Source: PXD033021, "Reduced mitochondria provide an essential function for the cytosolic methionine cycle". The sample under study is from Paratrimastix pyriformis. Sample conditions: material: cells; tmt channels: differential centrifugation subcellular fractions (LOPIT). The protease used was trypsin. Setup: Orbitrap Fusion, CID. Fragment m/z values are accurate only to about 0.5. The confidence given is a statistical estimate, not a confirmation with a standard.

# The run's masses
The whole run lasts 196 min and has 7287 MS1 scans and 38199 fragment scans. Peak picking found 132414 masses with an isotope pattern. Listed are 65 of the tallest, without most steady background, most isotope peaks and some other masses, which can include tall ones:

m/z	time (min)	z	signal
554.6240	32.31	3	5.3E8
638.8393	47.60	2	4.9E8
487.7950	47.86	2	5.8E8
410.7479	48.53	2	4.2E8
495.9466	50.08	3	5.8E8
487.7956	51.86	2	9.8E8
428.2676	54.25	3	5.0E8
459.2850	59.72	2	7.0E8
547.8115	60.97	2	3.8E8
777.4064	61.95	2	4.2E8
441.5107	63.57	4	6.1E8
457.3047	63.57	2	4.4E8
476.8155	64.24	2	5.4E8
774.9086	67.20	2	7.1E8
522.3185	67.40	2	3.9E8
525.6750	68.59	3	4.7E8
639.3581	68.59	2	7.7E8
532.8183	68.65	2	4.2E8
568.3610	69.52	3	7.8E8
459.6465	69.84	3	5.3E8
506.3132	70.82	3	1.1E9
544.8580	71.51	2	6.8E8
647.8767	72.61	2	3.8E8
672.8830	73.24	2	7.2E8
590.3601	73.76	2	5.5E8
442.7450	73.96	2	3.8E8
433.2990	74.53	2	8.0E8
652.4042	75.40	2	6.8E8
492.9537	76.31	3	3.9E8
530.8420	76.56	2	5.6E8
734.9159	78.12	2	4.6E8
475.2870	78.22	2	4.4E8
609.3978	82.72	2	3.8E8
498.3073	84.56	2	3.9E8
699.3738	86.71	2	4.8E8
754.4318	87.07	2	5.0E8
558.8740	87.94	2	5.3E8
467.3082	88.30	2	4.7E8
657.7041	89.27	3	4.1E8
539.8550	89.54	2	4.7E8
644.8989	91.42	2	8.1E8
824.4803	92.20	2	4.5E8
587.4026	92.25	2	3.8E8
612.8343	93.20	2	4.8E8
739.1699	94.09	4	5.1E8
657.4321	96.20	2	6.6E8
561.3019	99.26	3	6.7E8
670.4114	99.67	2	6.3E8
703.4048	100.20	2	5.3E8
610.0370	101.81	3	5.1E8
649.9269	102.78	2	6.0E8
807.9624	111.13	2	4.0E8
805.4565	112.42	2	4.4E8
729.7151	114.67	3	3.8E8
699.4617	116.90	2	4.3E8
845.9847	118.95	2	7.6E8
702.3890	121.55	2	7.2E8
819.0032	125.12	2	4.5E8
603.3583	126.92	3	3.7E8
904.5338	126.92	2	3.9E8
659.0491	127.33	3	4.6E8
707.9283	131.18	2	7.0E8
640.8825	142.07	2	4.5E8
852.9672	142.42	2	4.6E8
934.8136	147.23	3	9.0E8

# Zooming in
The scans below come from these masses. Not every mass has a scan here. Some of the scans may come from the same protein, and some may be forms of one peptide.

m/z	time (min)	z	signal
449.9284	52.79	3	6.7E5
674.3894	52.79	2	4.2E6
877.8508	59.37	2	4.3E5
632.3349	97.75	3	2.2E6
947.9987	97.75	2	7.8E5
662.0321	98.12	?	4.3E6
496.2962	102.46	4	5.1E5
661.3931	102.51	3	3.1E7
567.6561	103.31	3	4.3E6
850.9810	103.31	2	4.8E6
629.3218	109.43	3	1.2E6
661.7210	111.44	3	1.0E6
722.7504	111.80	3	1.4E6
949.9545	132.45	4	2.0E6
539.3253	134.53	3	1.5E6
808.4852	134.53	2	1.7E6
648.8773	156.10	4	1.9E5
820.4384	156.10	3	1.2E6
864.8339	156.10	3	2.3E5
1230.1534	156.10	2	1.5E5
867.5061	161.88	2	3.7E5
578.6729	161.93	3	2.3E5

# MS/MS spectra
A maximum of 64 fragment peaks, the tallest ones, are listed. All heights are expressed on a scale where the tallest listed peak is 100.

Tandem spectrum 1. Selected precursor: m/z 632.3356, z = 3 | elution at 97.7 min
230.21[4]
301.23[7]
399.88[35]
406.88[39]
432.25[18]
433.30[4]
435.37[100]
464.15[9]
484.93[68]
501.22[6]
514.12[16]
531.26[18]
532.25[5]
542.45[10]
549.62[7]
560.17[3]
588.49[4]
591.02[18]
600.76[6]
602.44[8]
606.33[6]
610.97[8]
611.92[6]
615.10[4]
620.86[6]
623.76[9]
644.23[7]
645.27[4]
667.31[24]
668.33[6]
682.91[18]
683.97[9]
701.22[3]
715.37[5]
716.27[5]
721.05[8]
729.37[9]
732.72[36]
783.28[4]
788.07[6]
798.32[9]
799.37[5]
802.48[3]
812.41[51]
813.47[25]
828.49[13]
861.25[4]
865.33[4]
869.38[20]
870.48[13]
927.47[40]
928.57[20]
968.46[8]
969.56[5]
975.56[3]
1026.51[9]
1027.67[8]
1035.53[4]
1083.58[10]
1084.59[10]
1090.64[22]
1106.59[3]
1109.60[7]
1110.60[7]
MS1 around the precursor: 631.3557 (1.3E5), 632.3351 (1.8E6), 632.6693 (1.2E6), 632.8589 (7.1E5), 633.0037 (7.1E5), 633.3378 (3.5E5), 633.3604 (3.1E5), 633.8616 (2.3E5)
Potential peptides:
1. [TMT6plex]-APPGDMAVDPALVQER, probability 99%
Source protein: 5'-3' exoribonuclease (PAPYR_5713, A0ABQ8UGZ1)
Labelled peaks: 435.37 [b7^2+]; 484.93 [b8^2+]; 812.41 [y7]; 927.47 [y8]; 406.88 [y7^2+]; 732.72 [b13^2+]; 399.88 [b6^2+]; 813.47 [y7 M+1]; 667.31 [b5]; 869.38 [b7]; 928.57 [y8 M+1]; 682.91 [b12^2+]; 531.26 [y4]; 591.02 [b10^2+]; 432.25 [y3]; 514.12 [y9^2+ or y4-NH3]; 870.48 [b7 M+1]; 1083.58 [b9]; 542.45 [b9^2+]; 798.32 [b6 or y15^2+]; 464.15 [y8^2+]; 1026.51 [y9]; 968.46 [b8]; 301.23 [b1]; 668.33 [b5 M+1]; 715.37 [y6]; 532.25 [y4 M+1]; 969.56 [b8 M+1]; 433.30 [y3 M+1]

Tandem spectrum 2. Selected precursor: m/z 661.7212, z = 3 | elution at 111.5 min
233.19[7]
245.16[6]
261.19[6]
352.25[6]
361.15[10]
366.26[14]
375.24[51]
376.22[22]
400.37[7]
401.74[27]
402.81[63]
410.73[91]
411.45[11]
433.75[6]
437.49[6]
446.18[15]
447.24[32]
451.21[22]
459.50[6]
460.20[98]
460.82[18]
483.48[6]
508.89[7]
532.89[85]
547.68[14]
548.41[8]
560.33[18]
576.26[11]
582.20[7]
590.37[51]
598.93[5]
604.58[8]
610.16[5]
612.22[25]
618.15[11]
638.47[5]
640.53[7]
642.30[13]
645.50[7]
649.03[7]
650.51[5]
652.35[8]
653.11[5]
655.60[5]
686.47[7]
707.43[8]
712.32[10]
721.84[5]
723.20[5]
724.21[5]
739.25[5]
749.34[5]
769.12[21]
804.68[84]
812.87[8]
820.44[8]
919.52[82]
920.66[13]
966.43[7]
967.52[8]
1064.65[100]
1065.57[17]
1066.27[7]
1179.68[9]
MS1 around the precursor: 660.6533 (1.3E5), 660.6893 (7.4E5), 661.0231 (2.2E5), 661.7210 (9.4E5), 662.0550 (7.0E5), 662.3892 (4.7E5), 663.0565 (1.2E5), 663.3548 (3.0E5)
Potential peptides:
1. [TMT6plex]-GIPN[Deamidated]HAVPYPFLAK[TMT6plex], probability 95%
Source protein: dihydropyrimidine dehydrogenase (NADP(+)) (PAPYR_7651, A0ABQ8UI72)
Labelled peaks: 1064.65 [y7]; 460.20 [b7^2+]; 410.73 [b6^2+]; 532.89 [y7^2+]; 804.68 [b13^2+ or y5]; 919.52 [b7]; 402.81 [y5^2+]; 375.24 [b5^2+]; 590.37 [b9^2+]; 447.24 [y2]; 612.22 [b4]; 451.21 [b7-H2O^2+]; 769.12 [b12^2+]; 560.33 [y3]; 1065.57 [y7 M+1]; 920.66 [b7 M+1]; 618.15 [y9^2+]; 712.32 [b11^2+]; 1179.68 [b9]; 967.52 [y6]; 820.44 [b6]; 707.43 [y4]; 686.47 [y10^2+]; 400.37 [b2]; 508.89 [b8^2+]; 749.34 [b5]

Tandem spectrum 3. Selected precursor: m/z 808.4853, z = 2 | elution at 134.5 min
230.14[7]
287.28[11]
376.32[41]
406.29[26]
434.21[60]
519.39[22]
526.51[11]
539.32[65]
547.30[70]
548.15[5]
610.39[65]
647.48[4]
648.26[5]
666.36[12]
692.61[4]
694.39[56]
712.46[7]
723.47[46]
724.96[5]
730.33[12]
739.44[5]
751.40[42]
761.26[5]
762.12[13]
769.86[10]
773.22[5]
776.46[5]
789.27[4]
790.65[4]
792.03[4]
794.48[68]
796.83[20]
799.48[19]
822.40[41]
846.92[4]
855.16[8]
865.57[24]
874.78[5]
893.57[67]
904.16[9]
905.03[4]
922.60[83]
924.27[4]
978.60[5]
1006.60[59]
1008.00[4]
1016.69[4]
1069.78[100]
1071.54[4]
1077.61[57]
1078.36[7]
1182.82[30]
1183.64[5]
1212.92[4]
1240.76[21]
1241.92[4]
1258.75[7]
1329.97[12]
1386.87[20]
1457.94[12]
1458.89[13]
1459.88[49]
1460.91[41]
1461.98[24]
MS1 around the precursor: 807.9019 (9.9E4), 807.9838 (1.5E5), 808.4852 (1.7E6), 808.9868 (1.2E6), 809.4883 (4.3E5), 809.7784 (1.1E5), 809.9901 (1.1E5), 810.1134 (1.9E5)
Potential peptides:
1. [TMT6plex]-GFIFGAALAYK[TMT6plex], probability 99%
Source protein: adenine phosphoribosyltransferase (PAPYR_262, A0ABQ8V1S0)
Labelled peaks: 1069.78 [y8]; 922.60 [y7]; 547.30 [b3]; 794.48 [y5]; 893.57 [b7]; 539.32 [y2]; 610.39 [y3]; 434.21 [b2]; 1006.60 [b8]; 1077.61 [b9]; 694.39 [b4]; 723.47 [y4]; 751.40 [b5]; 376.32 [y1]; 822.40 [b6]; 1182.82 [y9]; 406.29 [a2]; 865.57 [y6]; 519.39 [a3]; 1240.76 [b10]; 799.48 [precursor-H2O^2+]; 1329.97 [y10]; 666.36 [a4]; 287.28 [b1]; 776.46 [y5-H2O]; 978.60 [a8]; 548.15 [b3 M+1]; 1183.64 [y9 M+1]; 1241.92 [b10 M+1]

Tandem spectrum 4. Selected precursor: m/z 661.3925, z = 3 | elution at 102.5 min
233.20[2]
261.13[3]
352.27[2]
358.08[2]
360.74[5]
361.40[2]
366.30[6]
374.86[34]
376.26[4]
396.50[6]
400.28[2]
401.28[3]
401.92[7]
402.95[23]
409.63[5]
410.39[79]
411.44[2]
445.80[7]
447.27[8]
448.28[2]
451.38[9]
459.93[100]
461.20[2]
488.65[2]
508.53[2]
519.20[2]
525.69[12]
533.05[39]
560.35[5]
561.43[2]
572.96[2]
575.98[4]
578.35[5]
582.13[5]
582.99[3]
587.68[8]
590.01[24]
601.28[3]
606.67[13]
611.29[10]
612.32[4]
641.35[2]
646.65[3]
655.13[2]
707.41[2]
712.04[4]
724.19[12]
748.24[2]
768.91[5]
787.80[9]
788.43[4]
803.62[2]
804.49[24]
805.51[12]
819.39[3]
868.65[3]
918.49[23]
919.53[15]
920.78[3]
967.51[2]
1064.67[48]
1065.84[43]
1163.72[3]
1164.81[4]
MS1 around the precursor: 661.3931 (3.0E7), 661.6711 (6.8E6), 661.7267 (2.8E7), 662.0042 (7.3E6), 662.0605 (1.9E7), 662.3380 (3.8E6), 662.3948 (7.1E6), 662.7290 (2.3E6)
Relative to scan 2, the neutral mass is about 0.99 Da lighter. Shared peaks include that scan's b11^2+, y2, y3, y4, y5^2+, y6, y7 and y7^2+.
Potential peptides:
1. [TMT6plex]-GIPNHAVPYPFLAK[TMT6plex], probability 99%
Source protein: dihydropyrimidine dehydrogenase (NADP(+)) (PAPYR_7651, A0ABQ8UI72)
Labelled peaks: 459.93 [b7^2+]; 410.39 [b6^2+]; 1064.67 [y7]; 533.05 [y7^2+]; 374.86 [b5^2+]; 804.49 [y5]; 590.01 [b9^2+]; 402.95 [y5^2+]; 918.49 [b7]; 919.53 [b7 M+1]; 805.51 [y5 M+1]; 611.29 [b4]; 447.27 [y2]; 560.35 [y3]; 612.32 [b4 M+1]; 376.26 [y1]; 712.04 [b11^2+]; 1163.72 [y8]; 819.39 [b6]; 707.41 [y4]; 561.43 [y3 M+1]; 967.51 [y6]; 400.28 [b2]; 448.28 [y2 M+1]

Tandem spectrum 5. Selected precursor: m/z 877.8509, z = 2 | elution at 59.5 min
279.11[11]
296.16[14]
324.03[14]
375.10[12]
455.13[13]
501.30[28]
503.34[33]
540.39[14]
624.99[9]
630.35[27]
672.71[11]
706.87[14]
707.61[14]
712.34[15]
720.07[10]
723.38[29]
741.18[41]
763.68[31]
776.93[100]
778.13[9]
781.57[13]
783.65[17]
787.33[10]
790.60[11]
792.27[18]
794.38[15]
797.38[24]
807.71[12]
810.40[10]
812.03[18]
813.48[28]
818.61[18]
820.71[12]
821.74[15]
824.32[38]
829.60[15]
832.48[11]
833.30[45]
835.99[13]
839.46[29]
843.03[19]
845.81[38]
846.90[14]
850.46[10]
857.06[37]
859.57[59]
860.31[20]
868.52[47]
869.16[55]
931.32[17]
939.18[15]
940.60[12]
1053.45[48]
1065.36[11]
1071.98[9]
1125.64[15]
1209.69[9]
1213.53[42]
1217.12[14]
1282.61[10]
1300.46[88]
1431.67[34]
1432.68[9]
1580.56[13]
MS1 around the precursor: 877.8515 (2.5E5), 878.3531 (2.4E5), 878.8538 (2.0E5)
Potential peptides:
1. C[Carbamidomethyl]YMSC[Carbamidomethyl]NDTGYQSIR, probability 99%
Source protein: dihydropyrimidine dehydrogenase (NADP(+)) (PAPYR_7651, A0ABQ8UI72)
Labelled peaks: 1300.46 [y11]; 869.16 [precursor-H2O^2+]; 1053.45 [y9]; 1213.53 [y10]; 824.32 [y7]; 1431.67 [y12]; 503.34 [y4]; 723.38 [y6]; 931.32 [b7]; 296.16 [a2]; 324.03 [b2]; 1580.56 [b13]; 455.13 [b3]; 375.10 [y3]; 1432.68 [y12 M+1]

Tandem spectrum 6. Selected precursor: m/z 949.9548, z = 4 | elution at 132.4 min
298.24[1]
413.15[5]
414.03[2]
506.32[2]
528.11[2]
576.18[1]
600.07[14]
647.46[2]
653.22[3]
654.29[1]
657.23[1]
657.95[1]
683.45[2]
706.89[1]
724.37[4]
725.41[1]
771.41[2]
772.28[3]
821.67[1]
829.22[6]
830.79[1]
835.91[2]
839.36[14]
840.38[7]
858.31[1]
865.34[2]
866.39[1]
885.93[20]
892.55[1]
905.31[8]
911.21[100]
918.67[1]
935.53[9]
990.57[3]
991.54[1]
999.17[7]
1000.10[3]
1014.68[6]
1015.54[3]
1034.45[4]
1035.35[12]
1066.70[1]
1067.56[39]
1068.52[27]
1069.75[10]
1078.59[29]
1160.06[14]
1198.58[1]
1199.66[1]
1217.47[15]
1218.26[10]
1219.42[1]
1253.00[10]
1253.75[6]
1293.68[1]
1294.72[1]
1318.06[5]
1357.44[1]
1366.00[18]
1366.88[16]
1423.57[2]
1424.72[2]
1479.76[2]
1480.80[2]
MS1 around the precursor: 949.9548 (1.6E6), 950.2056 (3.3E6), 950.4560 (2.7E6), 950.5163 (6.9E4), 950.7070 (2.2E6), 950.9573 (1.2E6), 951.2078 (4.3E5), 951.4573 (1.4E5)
Potential peptides:
1. [TMT6plex]-FEFADLDPEADYSAQVIDEVDPSRPQYTHGR, probability 99%
Source protein: 5'-3' exoribonuclease (PAPYR_5713, A0ABQ8UGZ1)
Labelled peaks: 911.21 [y24^3+]; 1067.56 [b7]; 1068.52 [b7 M+1]; 1366.00 [y24^2+]; 1217.47 [y21^2+]; 600.07 [y10^2+]; 1160.06 [y20^2+]; 839.36 [b5]; 1253.00 [y22^2+]; 999.17 [y17^2+]; 829.22 [y14^2+]; 724.37 [b4]; 1034.45 [y18^2+]; 653.22 [b3]; 771.41 [y13^2+]; 1423.57 [y25^2+]; 506.32 [b2]; 654.29 [b3 M+1]; 725.41 [b4 M+1]

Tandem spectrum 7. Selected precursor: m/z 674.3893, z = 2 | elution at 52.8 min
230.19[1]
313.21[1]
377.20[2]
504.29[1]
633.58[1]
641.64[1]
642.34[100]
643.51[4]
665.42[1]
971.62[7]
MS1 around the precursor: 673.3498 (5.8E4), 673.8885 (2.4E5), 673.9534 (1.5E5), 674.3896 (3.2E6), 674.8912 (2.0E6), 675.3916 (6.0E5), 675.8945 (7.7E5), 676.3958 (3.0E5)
Potential peptides:
1. [TMT6plex]-M[Oxidation]PLQEQK[TMT6plex], probability 90%
Source protein: dihydropyrimidine dehydrogenase (NADP(+)) (PAPYR_7651, A0ABQ8UI72)
Labelled peaks: 971.62 [y6]; 377.20 [b1]; 504.29 [y2]

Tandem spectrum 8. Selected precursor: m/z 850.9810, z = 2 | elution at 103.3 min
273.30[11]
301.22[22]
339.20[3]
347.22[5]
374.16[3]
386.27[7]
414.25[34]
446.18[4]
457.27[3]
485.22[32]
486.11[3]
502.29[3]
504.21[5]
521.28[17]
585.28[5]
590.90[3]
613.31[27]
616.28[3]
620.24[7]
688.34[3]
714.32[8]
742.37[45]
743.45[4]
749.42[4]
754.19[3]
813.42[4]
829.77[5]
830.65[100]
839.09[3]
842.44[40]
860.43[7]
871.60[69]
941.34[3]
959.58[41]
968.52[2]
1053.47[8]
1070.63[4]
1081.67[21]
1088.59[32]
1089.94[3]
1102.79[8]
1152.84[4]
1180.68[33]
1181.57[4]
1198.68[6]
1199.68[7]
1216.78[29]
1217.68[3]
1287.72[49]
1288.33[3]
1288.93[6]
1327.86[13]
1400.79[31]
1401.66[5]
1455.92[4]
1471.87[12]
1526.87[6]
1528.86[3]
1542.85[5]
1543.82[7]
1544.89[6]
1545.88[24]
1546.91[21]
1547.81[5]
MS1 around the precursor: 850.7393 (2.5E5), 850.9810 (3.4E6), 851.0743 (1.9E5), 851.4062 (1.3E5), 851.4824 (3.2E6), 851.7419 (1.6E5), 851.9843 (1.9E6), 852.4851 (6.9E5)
Potential peptides:
1. [TMT6plex]-ALAQEEPLVFQAR, probability 99%
Source protein: 5'-3' exoribonuclease (PAPYR_5713, A0ABQ8UGZ1)
Labelled peaks: 830.65 [y7]; 871.60 [b6]; 1287.72 [y11]; 742.37 [b5]; 959.58 [y8]; 842.44 [precursor-H2O^2+]; 414.25 [b2]; 1180.68 [b9]; 485.22 [b3]; 1088.59 [y9]; 1400.79 [y12]; 1216.78 [y10]; 613.31 [b4]; 301.22 [b1]; 1081.67 [b8]; 521.28 [y4]; 1327.86 [b10]; 273.30 [a1]; 714.32 [a5]; 620.24 [y5]; 386.27 [a2]; 1199.68 [y10-NH3]; 1198.68 [y10-H2O]; 1526.87 [b12]; 585.28 [a4]; 504.21 [y4-NH3]; 1401.66 [y12 M+1]; 1455.92 [b11]; 743.45 [b5 M+1]; 1070.63 [y9-H2O]; 1181.57 [b9 M+1]; 813.42 [y7-NH3]; 374.16 [y3]; 457.27 [a3]; 486.11 [b3 M+1]; 1217.68 [y10 M+1]; 968.52 [b7]

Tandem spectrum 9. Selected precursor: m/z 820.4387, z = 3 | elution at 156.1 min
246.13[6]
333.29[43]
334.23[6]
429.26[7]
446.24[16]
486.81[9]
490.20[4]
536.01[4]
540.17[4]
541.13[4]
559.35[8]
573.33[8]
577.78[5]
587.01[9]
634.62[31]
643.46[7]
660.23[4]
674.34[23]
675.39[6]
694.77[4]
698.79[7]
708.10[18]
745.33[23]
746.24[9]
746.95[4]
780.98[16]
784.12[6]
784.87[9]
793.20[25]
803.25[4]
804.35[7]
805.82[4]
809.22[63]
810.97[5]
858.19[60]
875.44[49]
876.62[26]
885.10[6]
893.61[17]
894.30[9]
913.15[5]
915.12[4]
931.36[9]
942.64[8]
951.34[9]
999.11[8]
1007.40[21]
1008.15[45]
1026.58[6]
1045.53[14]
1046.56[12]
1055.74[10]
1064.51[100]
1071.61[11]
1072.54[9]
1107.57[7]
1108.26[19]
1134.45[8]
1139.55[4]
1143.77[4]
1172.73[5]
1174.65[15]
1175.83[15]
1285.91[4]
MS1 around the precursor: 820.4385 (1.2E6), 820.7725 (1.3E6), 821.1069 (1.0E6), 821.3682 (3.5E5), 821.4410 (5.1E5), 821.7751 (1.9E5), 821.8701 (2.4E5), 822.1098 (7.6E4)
Potential peptides:
1. [TMT6plex]-ETLSGSAPVTLENWADLLSAR, probability 99%
Source protein: Nucleolar protein NOP52/RRP1 (PAPYR_3521, A0ABQ8UQA2)
Labelled peaks: 1064.51 [b18^2+]; 858.19 [b14^2+]; 875.44 [b7]; 333.29 [y3]; 634.62 [b11-H2O^2+]; 876.62 [b7 M+1]; 793.20 [y14^2+]; 745.33 [y7]; 674.34 [y6]; 1007.40 [b17^2+]; 708.10 [b12^2+]; 893.61 [b15^2+]; 446.24 [y4]; 1174.65 [y10]; 1045.53 [y9]; 1071.61 [b9]; 486.81 [b8^2+]; 931.36 [y8]; 951.34 [b16^2+]; 746.24 [y7 M+1]; 587.01 [b10^2+]; 1072.54 [b9 M+1]; 573.33 [b3]; 559.35 [y5]; 804.35 [b6]; 1107.57 [b19^2+]; 429.26 [y4-NH3]; 246.13 [y2]; 675.39 [y6 M+1]; 1172.73 [b10]; 577.78 [b10-H2O^2+]; 660.23 [b4]; 694.77 [y12^2+]

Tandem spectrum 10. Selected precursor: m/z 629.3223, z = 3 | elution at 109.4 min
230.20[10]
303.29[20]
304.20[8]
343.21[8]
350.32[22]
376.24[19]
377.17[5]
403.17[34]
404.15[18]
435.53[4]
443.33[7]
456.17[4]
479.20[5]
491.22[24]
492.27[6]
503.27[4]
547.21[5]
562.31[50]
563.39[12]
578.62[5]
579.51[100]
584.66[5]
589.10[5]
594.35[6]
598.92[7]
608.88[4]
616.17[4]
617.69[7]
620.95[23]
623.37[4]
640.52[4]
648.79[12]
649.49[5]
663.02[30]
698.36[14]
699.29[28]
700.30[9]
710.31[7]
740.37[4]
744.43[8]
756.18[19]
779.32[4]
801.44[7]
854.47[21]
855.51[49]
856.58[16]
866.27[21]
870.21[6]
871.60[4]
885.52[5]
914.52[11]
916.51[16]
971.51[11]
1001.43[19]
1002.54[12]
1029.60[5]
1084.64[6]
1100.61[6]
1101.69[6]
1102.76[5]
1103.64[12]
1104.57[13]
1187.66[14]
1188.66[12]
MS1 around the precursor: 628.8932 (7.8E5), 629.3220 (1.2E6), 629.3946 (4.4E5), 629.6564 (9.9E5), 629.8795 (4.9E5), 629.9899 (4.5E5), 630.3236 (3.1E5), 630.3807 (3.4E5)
Potential peptides:
1. [TMT6plex]-GLFYC[Carbamidomethyl]MWHADK[TMT6plex], probability 99%
Source protein: Nucleolar protein NOP52/RRP1 (PAPYR_3521, A0ABQ8UQA2)
Labelled peaks: 562.31 [y3]; 663.02 [b8^2+]; 699.29 [y4]; 491.22 [y2]; 350.32 [y4^2+]; 376.24 [y1]; 756.18 [b10^2+]; 1001.43 [b6]; 1187.66 [b7]; 698.36 [b9^2+]; 1002.54 [b6 M+1]; 1188.66 [b7 M+1]; 563.39 [y3 M+1]; 700.30 [y4 M+1]; 443.33 [y5^2+]; 710.31 [b4]; 594.35 [b7^2+]; 377.17 [y1 M+1]; 547.21 [b3]; 885.52 [y5]

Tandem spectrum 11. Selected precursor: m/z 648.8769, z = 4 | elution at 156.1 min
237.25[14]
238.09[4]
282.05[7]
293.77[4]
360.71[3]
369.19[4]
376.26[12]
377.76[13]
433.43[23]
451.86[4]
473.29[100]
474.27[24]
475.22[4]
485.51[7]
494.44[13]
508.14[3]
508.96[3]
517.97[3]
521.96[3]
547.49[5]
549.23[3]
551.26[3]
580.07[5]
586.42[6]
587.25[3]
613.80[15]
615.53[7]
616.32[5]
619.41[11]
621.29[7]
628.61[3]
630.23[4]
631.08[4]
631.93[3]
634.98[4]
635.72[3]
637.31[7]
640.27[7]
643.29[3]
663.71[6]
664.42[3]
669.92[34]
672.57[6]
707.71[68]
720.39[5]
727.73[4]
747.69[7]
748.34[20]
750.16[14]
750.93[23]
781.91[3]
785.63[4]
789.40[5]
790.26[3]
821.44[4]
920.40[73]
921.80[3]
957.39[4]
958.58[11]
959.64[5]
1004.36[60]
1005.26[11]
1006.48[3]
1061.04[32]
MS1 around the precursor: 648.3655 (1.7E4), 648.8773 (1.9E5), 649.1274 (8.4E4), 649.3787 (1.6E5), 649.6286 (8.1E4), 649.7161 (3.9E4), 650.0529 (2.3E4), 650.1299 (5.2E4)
Potential peptides:
1. [TMT6plex]-IDMEALQEALRPLEPALPK[TMT6plex], probability 90%
Source protein: 5'-3' exoribonuclease (PAPYR_5713, A0ABQ8UGZ1)
Labelled peaks: 473.29 [y2]; 920.40 [b14^2+]; 1004.36 [b16^2+]; 1061.04 [b17^2+]; 474.27 [y2 M+1]; 237.25 [y2^2+]; 377.76 [y5^2+]; 376.26 [y1]; 586.42 [y3]; 789.40 [b5]; 587.25 [y3 M+1]; 790.26 [b5 M+1]

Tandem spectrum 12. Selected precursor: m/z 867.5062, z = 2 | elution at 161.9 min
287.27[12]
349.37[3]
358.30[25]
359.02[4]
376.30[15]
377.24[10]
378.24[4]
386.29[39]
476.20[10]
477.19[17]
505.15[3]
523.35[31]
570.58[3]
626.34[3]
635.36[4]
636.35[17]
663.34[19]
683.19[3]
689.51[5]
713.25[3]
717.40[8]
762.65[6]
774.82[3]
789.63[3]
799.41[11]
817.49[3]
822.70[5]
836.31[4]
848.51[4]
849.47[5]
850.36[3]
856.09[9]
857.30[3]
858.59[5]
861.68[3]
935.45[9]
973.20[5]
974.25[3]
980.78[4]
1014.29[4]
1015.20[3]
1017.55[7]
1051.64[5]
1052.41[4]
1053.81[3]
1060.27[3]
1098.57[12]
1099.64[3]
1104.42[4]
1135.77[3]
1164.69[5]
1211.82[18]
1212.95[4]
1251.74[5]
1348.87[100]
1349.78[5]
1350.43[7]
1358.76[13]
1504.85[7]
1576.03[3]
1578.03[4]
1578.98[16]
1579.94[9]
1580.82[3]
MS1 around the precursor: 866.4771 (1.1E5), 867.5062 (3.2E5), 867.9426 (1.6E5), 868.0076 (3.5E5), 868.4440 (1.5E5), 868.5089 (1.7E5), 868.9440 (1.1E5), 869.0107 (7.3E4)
Potential peptides:
1. [TMT6plex]-GVPSFFAYIFK[TMT6plex], probability 99%
Source protein: 5'-3' exoribonuclease (PAPYR_5713, A0ABQ8UGZ1)
Labelled peaks: 1348.87 [y9]; 386.29 [b2]; 523.35 [y2]; 358.30 [a2 or y1-H2O]; 1211.82 [b9]; 636.35 [y3]; 376.30 [y1]; 1358.76 [b10]; 287.27 [b1]; 1098.57 [b8]; 799.41 [y4]; 935.45 [b7]; 717.40 [b5]; 1017.55 [y6]; 1349.78 [y9 M+1]; 1164.69 [y7]; 689.51 [a5]; 858.59 [precursor-H2O^2+]; 1251.74 [y8]; 1212.95 [b9 M+1]; 626.34 [y8^2+]; 1099.64 [b8 M+1]

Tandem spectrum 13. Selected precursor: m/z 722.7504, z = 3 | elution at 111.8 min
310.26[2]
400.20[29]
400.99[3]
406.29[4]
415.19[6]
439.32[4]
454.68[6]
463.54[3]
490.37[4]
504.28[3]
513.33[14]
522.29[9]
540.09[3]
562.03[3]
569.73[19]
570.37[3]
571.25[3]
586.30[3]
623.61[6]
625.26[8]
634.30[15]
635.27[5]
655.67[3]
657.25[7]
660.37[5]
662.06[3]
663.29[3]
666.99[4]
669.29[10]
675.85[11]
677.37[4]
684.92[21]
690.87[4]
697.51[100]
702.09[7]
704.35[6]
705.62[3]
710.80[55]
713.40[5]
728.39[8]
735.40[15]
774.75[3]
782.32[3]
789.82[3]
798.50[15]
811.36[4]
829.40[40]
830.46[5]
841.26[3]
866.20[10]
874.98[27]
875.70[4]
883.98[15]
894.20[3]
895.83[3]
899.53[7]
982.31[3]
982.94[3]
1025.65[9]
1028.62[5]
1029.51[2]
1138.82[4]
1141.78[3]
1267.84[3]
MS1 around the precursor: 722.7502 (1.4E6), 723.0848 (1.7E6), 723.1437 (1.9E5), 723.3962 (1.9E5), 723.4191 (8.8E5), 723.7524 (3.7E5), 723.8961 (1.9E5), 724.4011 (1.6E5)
Potential peptides:
1. [TMT6plex]-TIAAAATPVIETTPSLPAGR, probability 99%
Source protein: 5'-3' exoribonuclease (PAPYR_5713, A0ABQ8UGZ1)
Labelled peaks: 697.51 [y7]; 710.80 [y14-H2O^2+]; 829.40 [b7]; 400.20 [y4]; 874.98 [b16-H2O^2+]; 684.92 [b12^2+]; 569.73 [b10^2+]; 798.50 [y8]; 634.30 [b11^2+]; 735.40 [b13^2+]; 883.98 [b16^2+]; 513.33 [y5]; 675.85 [b12-H2O^2+]; 669.29 [y13^2+]; 1025.65 [b9]; 728.39 [b6]; 899.53 [y9]; 830.46 [b7 M+1]; 1028.62 [y10]; 1138.82 [b10]; 586.30 [b4]; 1267.84 [b11]; 1029.51 [y10 M+1]

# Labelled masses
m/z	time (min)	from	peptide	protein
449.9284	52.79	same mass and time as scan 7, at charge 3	[TMT6plex]-M[Oxidation]PLQEQK[TMT6plex]	dihydropyrimidine dehydrogenase (NADP(+)) (A0ABQ8UI72)
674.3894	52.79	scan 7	[TMT6plex]-M[Oxidation]PLQEQK[TMT6plex]	dihydropyrimidine dehydrogenase (NADP(+)) (A0ABQ8UI72)
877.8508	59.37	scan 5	C[Carbamidomethyl]YMSC[Carbamidomethyl]NDTGYQSIR	dihydropyrimidine dehydrogenase (NADP(+)) (A0ABQ8UI72)
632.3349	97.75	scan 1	[TMT6plex]-APPGDMAVDPALVQER	5'-3' exoribonuclease (A0ABQ8UGZ1)
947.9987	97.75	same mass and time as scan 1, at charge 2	[TMT6plex]-APPGDMAVDPALVQER	5'-3' exoribonuclease (A0ABQ8UGZ1)
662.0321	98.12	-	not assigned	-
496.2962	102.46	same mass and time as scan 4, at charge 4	[TMT6plex]-GIPNHAVPYPFLAK[TMT6plex]	dihydropyrimidine dehydrogenase (NADP(+)) (A0ABQ8UI72)
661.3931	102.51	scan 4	[TMT6plex]-GIPNHAVPYPFLAK[TMT6plex]	dihydropyrimidine dehydrogenase (NADP(+)) (A0ABQ8UI72)
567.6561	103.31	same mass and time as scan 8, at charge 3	[TMT6plex]-ALAQEEPLVFQAR	5'-3' exoribonuclease (A0ABQ8UGZ1)
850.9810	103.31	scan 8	[TMT6plex]-ALAQEEPLVFQAR	5'-3' exoribonuclease (A0ABQ8UGZ1)
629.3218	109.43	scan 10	[TMT6plex]-GLFYC[Carbamidomethyl]MWHADK[TMT6plex]	Nucleolar protein NOP52/RRP1 (A0ABQ8UQA2)
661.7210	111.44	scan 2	[TMT6plex]-GIPN[Deamidated]HAVPYPFLAK[TMT6plex]	dihydropyrimidine dehydrogenase (NADP(+)) (A0ABQ8UI72)
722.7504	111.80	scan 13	[TMT6plex]-TIAAAATPVIETTPSLPAGR	5'-3' exoribonuclease (A0ABQ8UGZ1)
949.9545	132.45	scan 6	[TMT6plex]-FEFADLDPEADYSAQVIDEVDPSRPQYTHGR	5'-3' exoribonuclease (A0ABQ8UGZ1)
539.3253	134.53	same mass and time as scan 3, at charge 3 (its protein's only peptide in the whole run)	[TMT6plex]-GFIFGAALAYK[TMT6plex]	adenine phosphoribosyltransferase (A0ABQ8V1S0) (rests on one peptide)
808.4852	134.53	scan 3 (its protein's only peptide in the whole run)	[TMT6plex]-GFIFGAALAYK[TMT6plex]	adenine phosphoribosyltransferase (A0ABQ8V1S0) (rests on one peptide)
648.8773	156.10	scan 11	[TMT6plex]-IDMEALQEALRPLEPALPK[TMT6plex]	5'-3' exoribonuclease (A0ABQ8UGZ1)
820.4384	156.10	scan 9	[TMT6plex]-ETLSGSAPVTLENWADLLSAR	Nucleolar protein NOP52/RRP1 (A0ABQ8UQA2)
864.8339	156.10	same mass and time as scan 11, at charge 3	[TMT6plex]-IDMEALQEALRPLEPALPK[TMT6plex]	5'-3' exoribonuclease (A0ABQ8UGZ1)
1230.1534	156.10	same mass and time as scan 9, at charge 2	[TMT6plex]-ETLSGSAPVTLENWADLLSAR	Nucleolar protein NOP52/RRP1 (A0ABQ8UQA2)
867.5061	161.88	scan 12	[TMT6plex]-GVPSFFAYIFK[TMT6plex]	5'-3' exoribonuclease (A0ABQ8UGZ1)
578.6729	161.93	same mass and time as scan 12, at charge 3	[TMT6plex]-GVPSFFAYIFK[TMT6plex]	5'-3' exoribonuclease (A0ABQ8UGZ1)

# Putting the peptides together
- Scans 1, 6, 8, 11, 12 and 13: 6 peptides of 5'-3' exoribonuclease (PAPYR_5713, A0ABQ8UGZ1). These scans cover residues 2-12, 333-363, 379-398, 617-629, 860-878 and 961-976 of its 1106 residues.
- Scans 2, 4, 5 and 7: 3 peptides of dihydropyrimidine dehydrogenase (NADP(+)) (PAPYR_7651, A0ABQ8UI72). These scans cover residues 892-898, 913-926 and 970-983 of its 1017 residues.
- Scans 9 and 10: 2 peptides of Nucleolar protein NOP52/RRP1 (PAPYR_3521, A0ABQ8UQA2). These scans cover residues 58-68 and 227-247 of its 470 residues.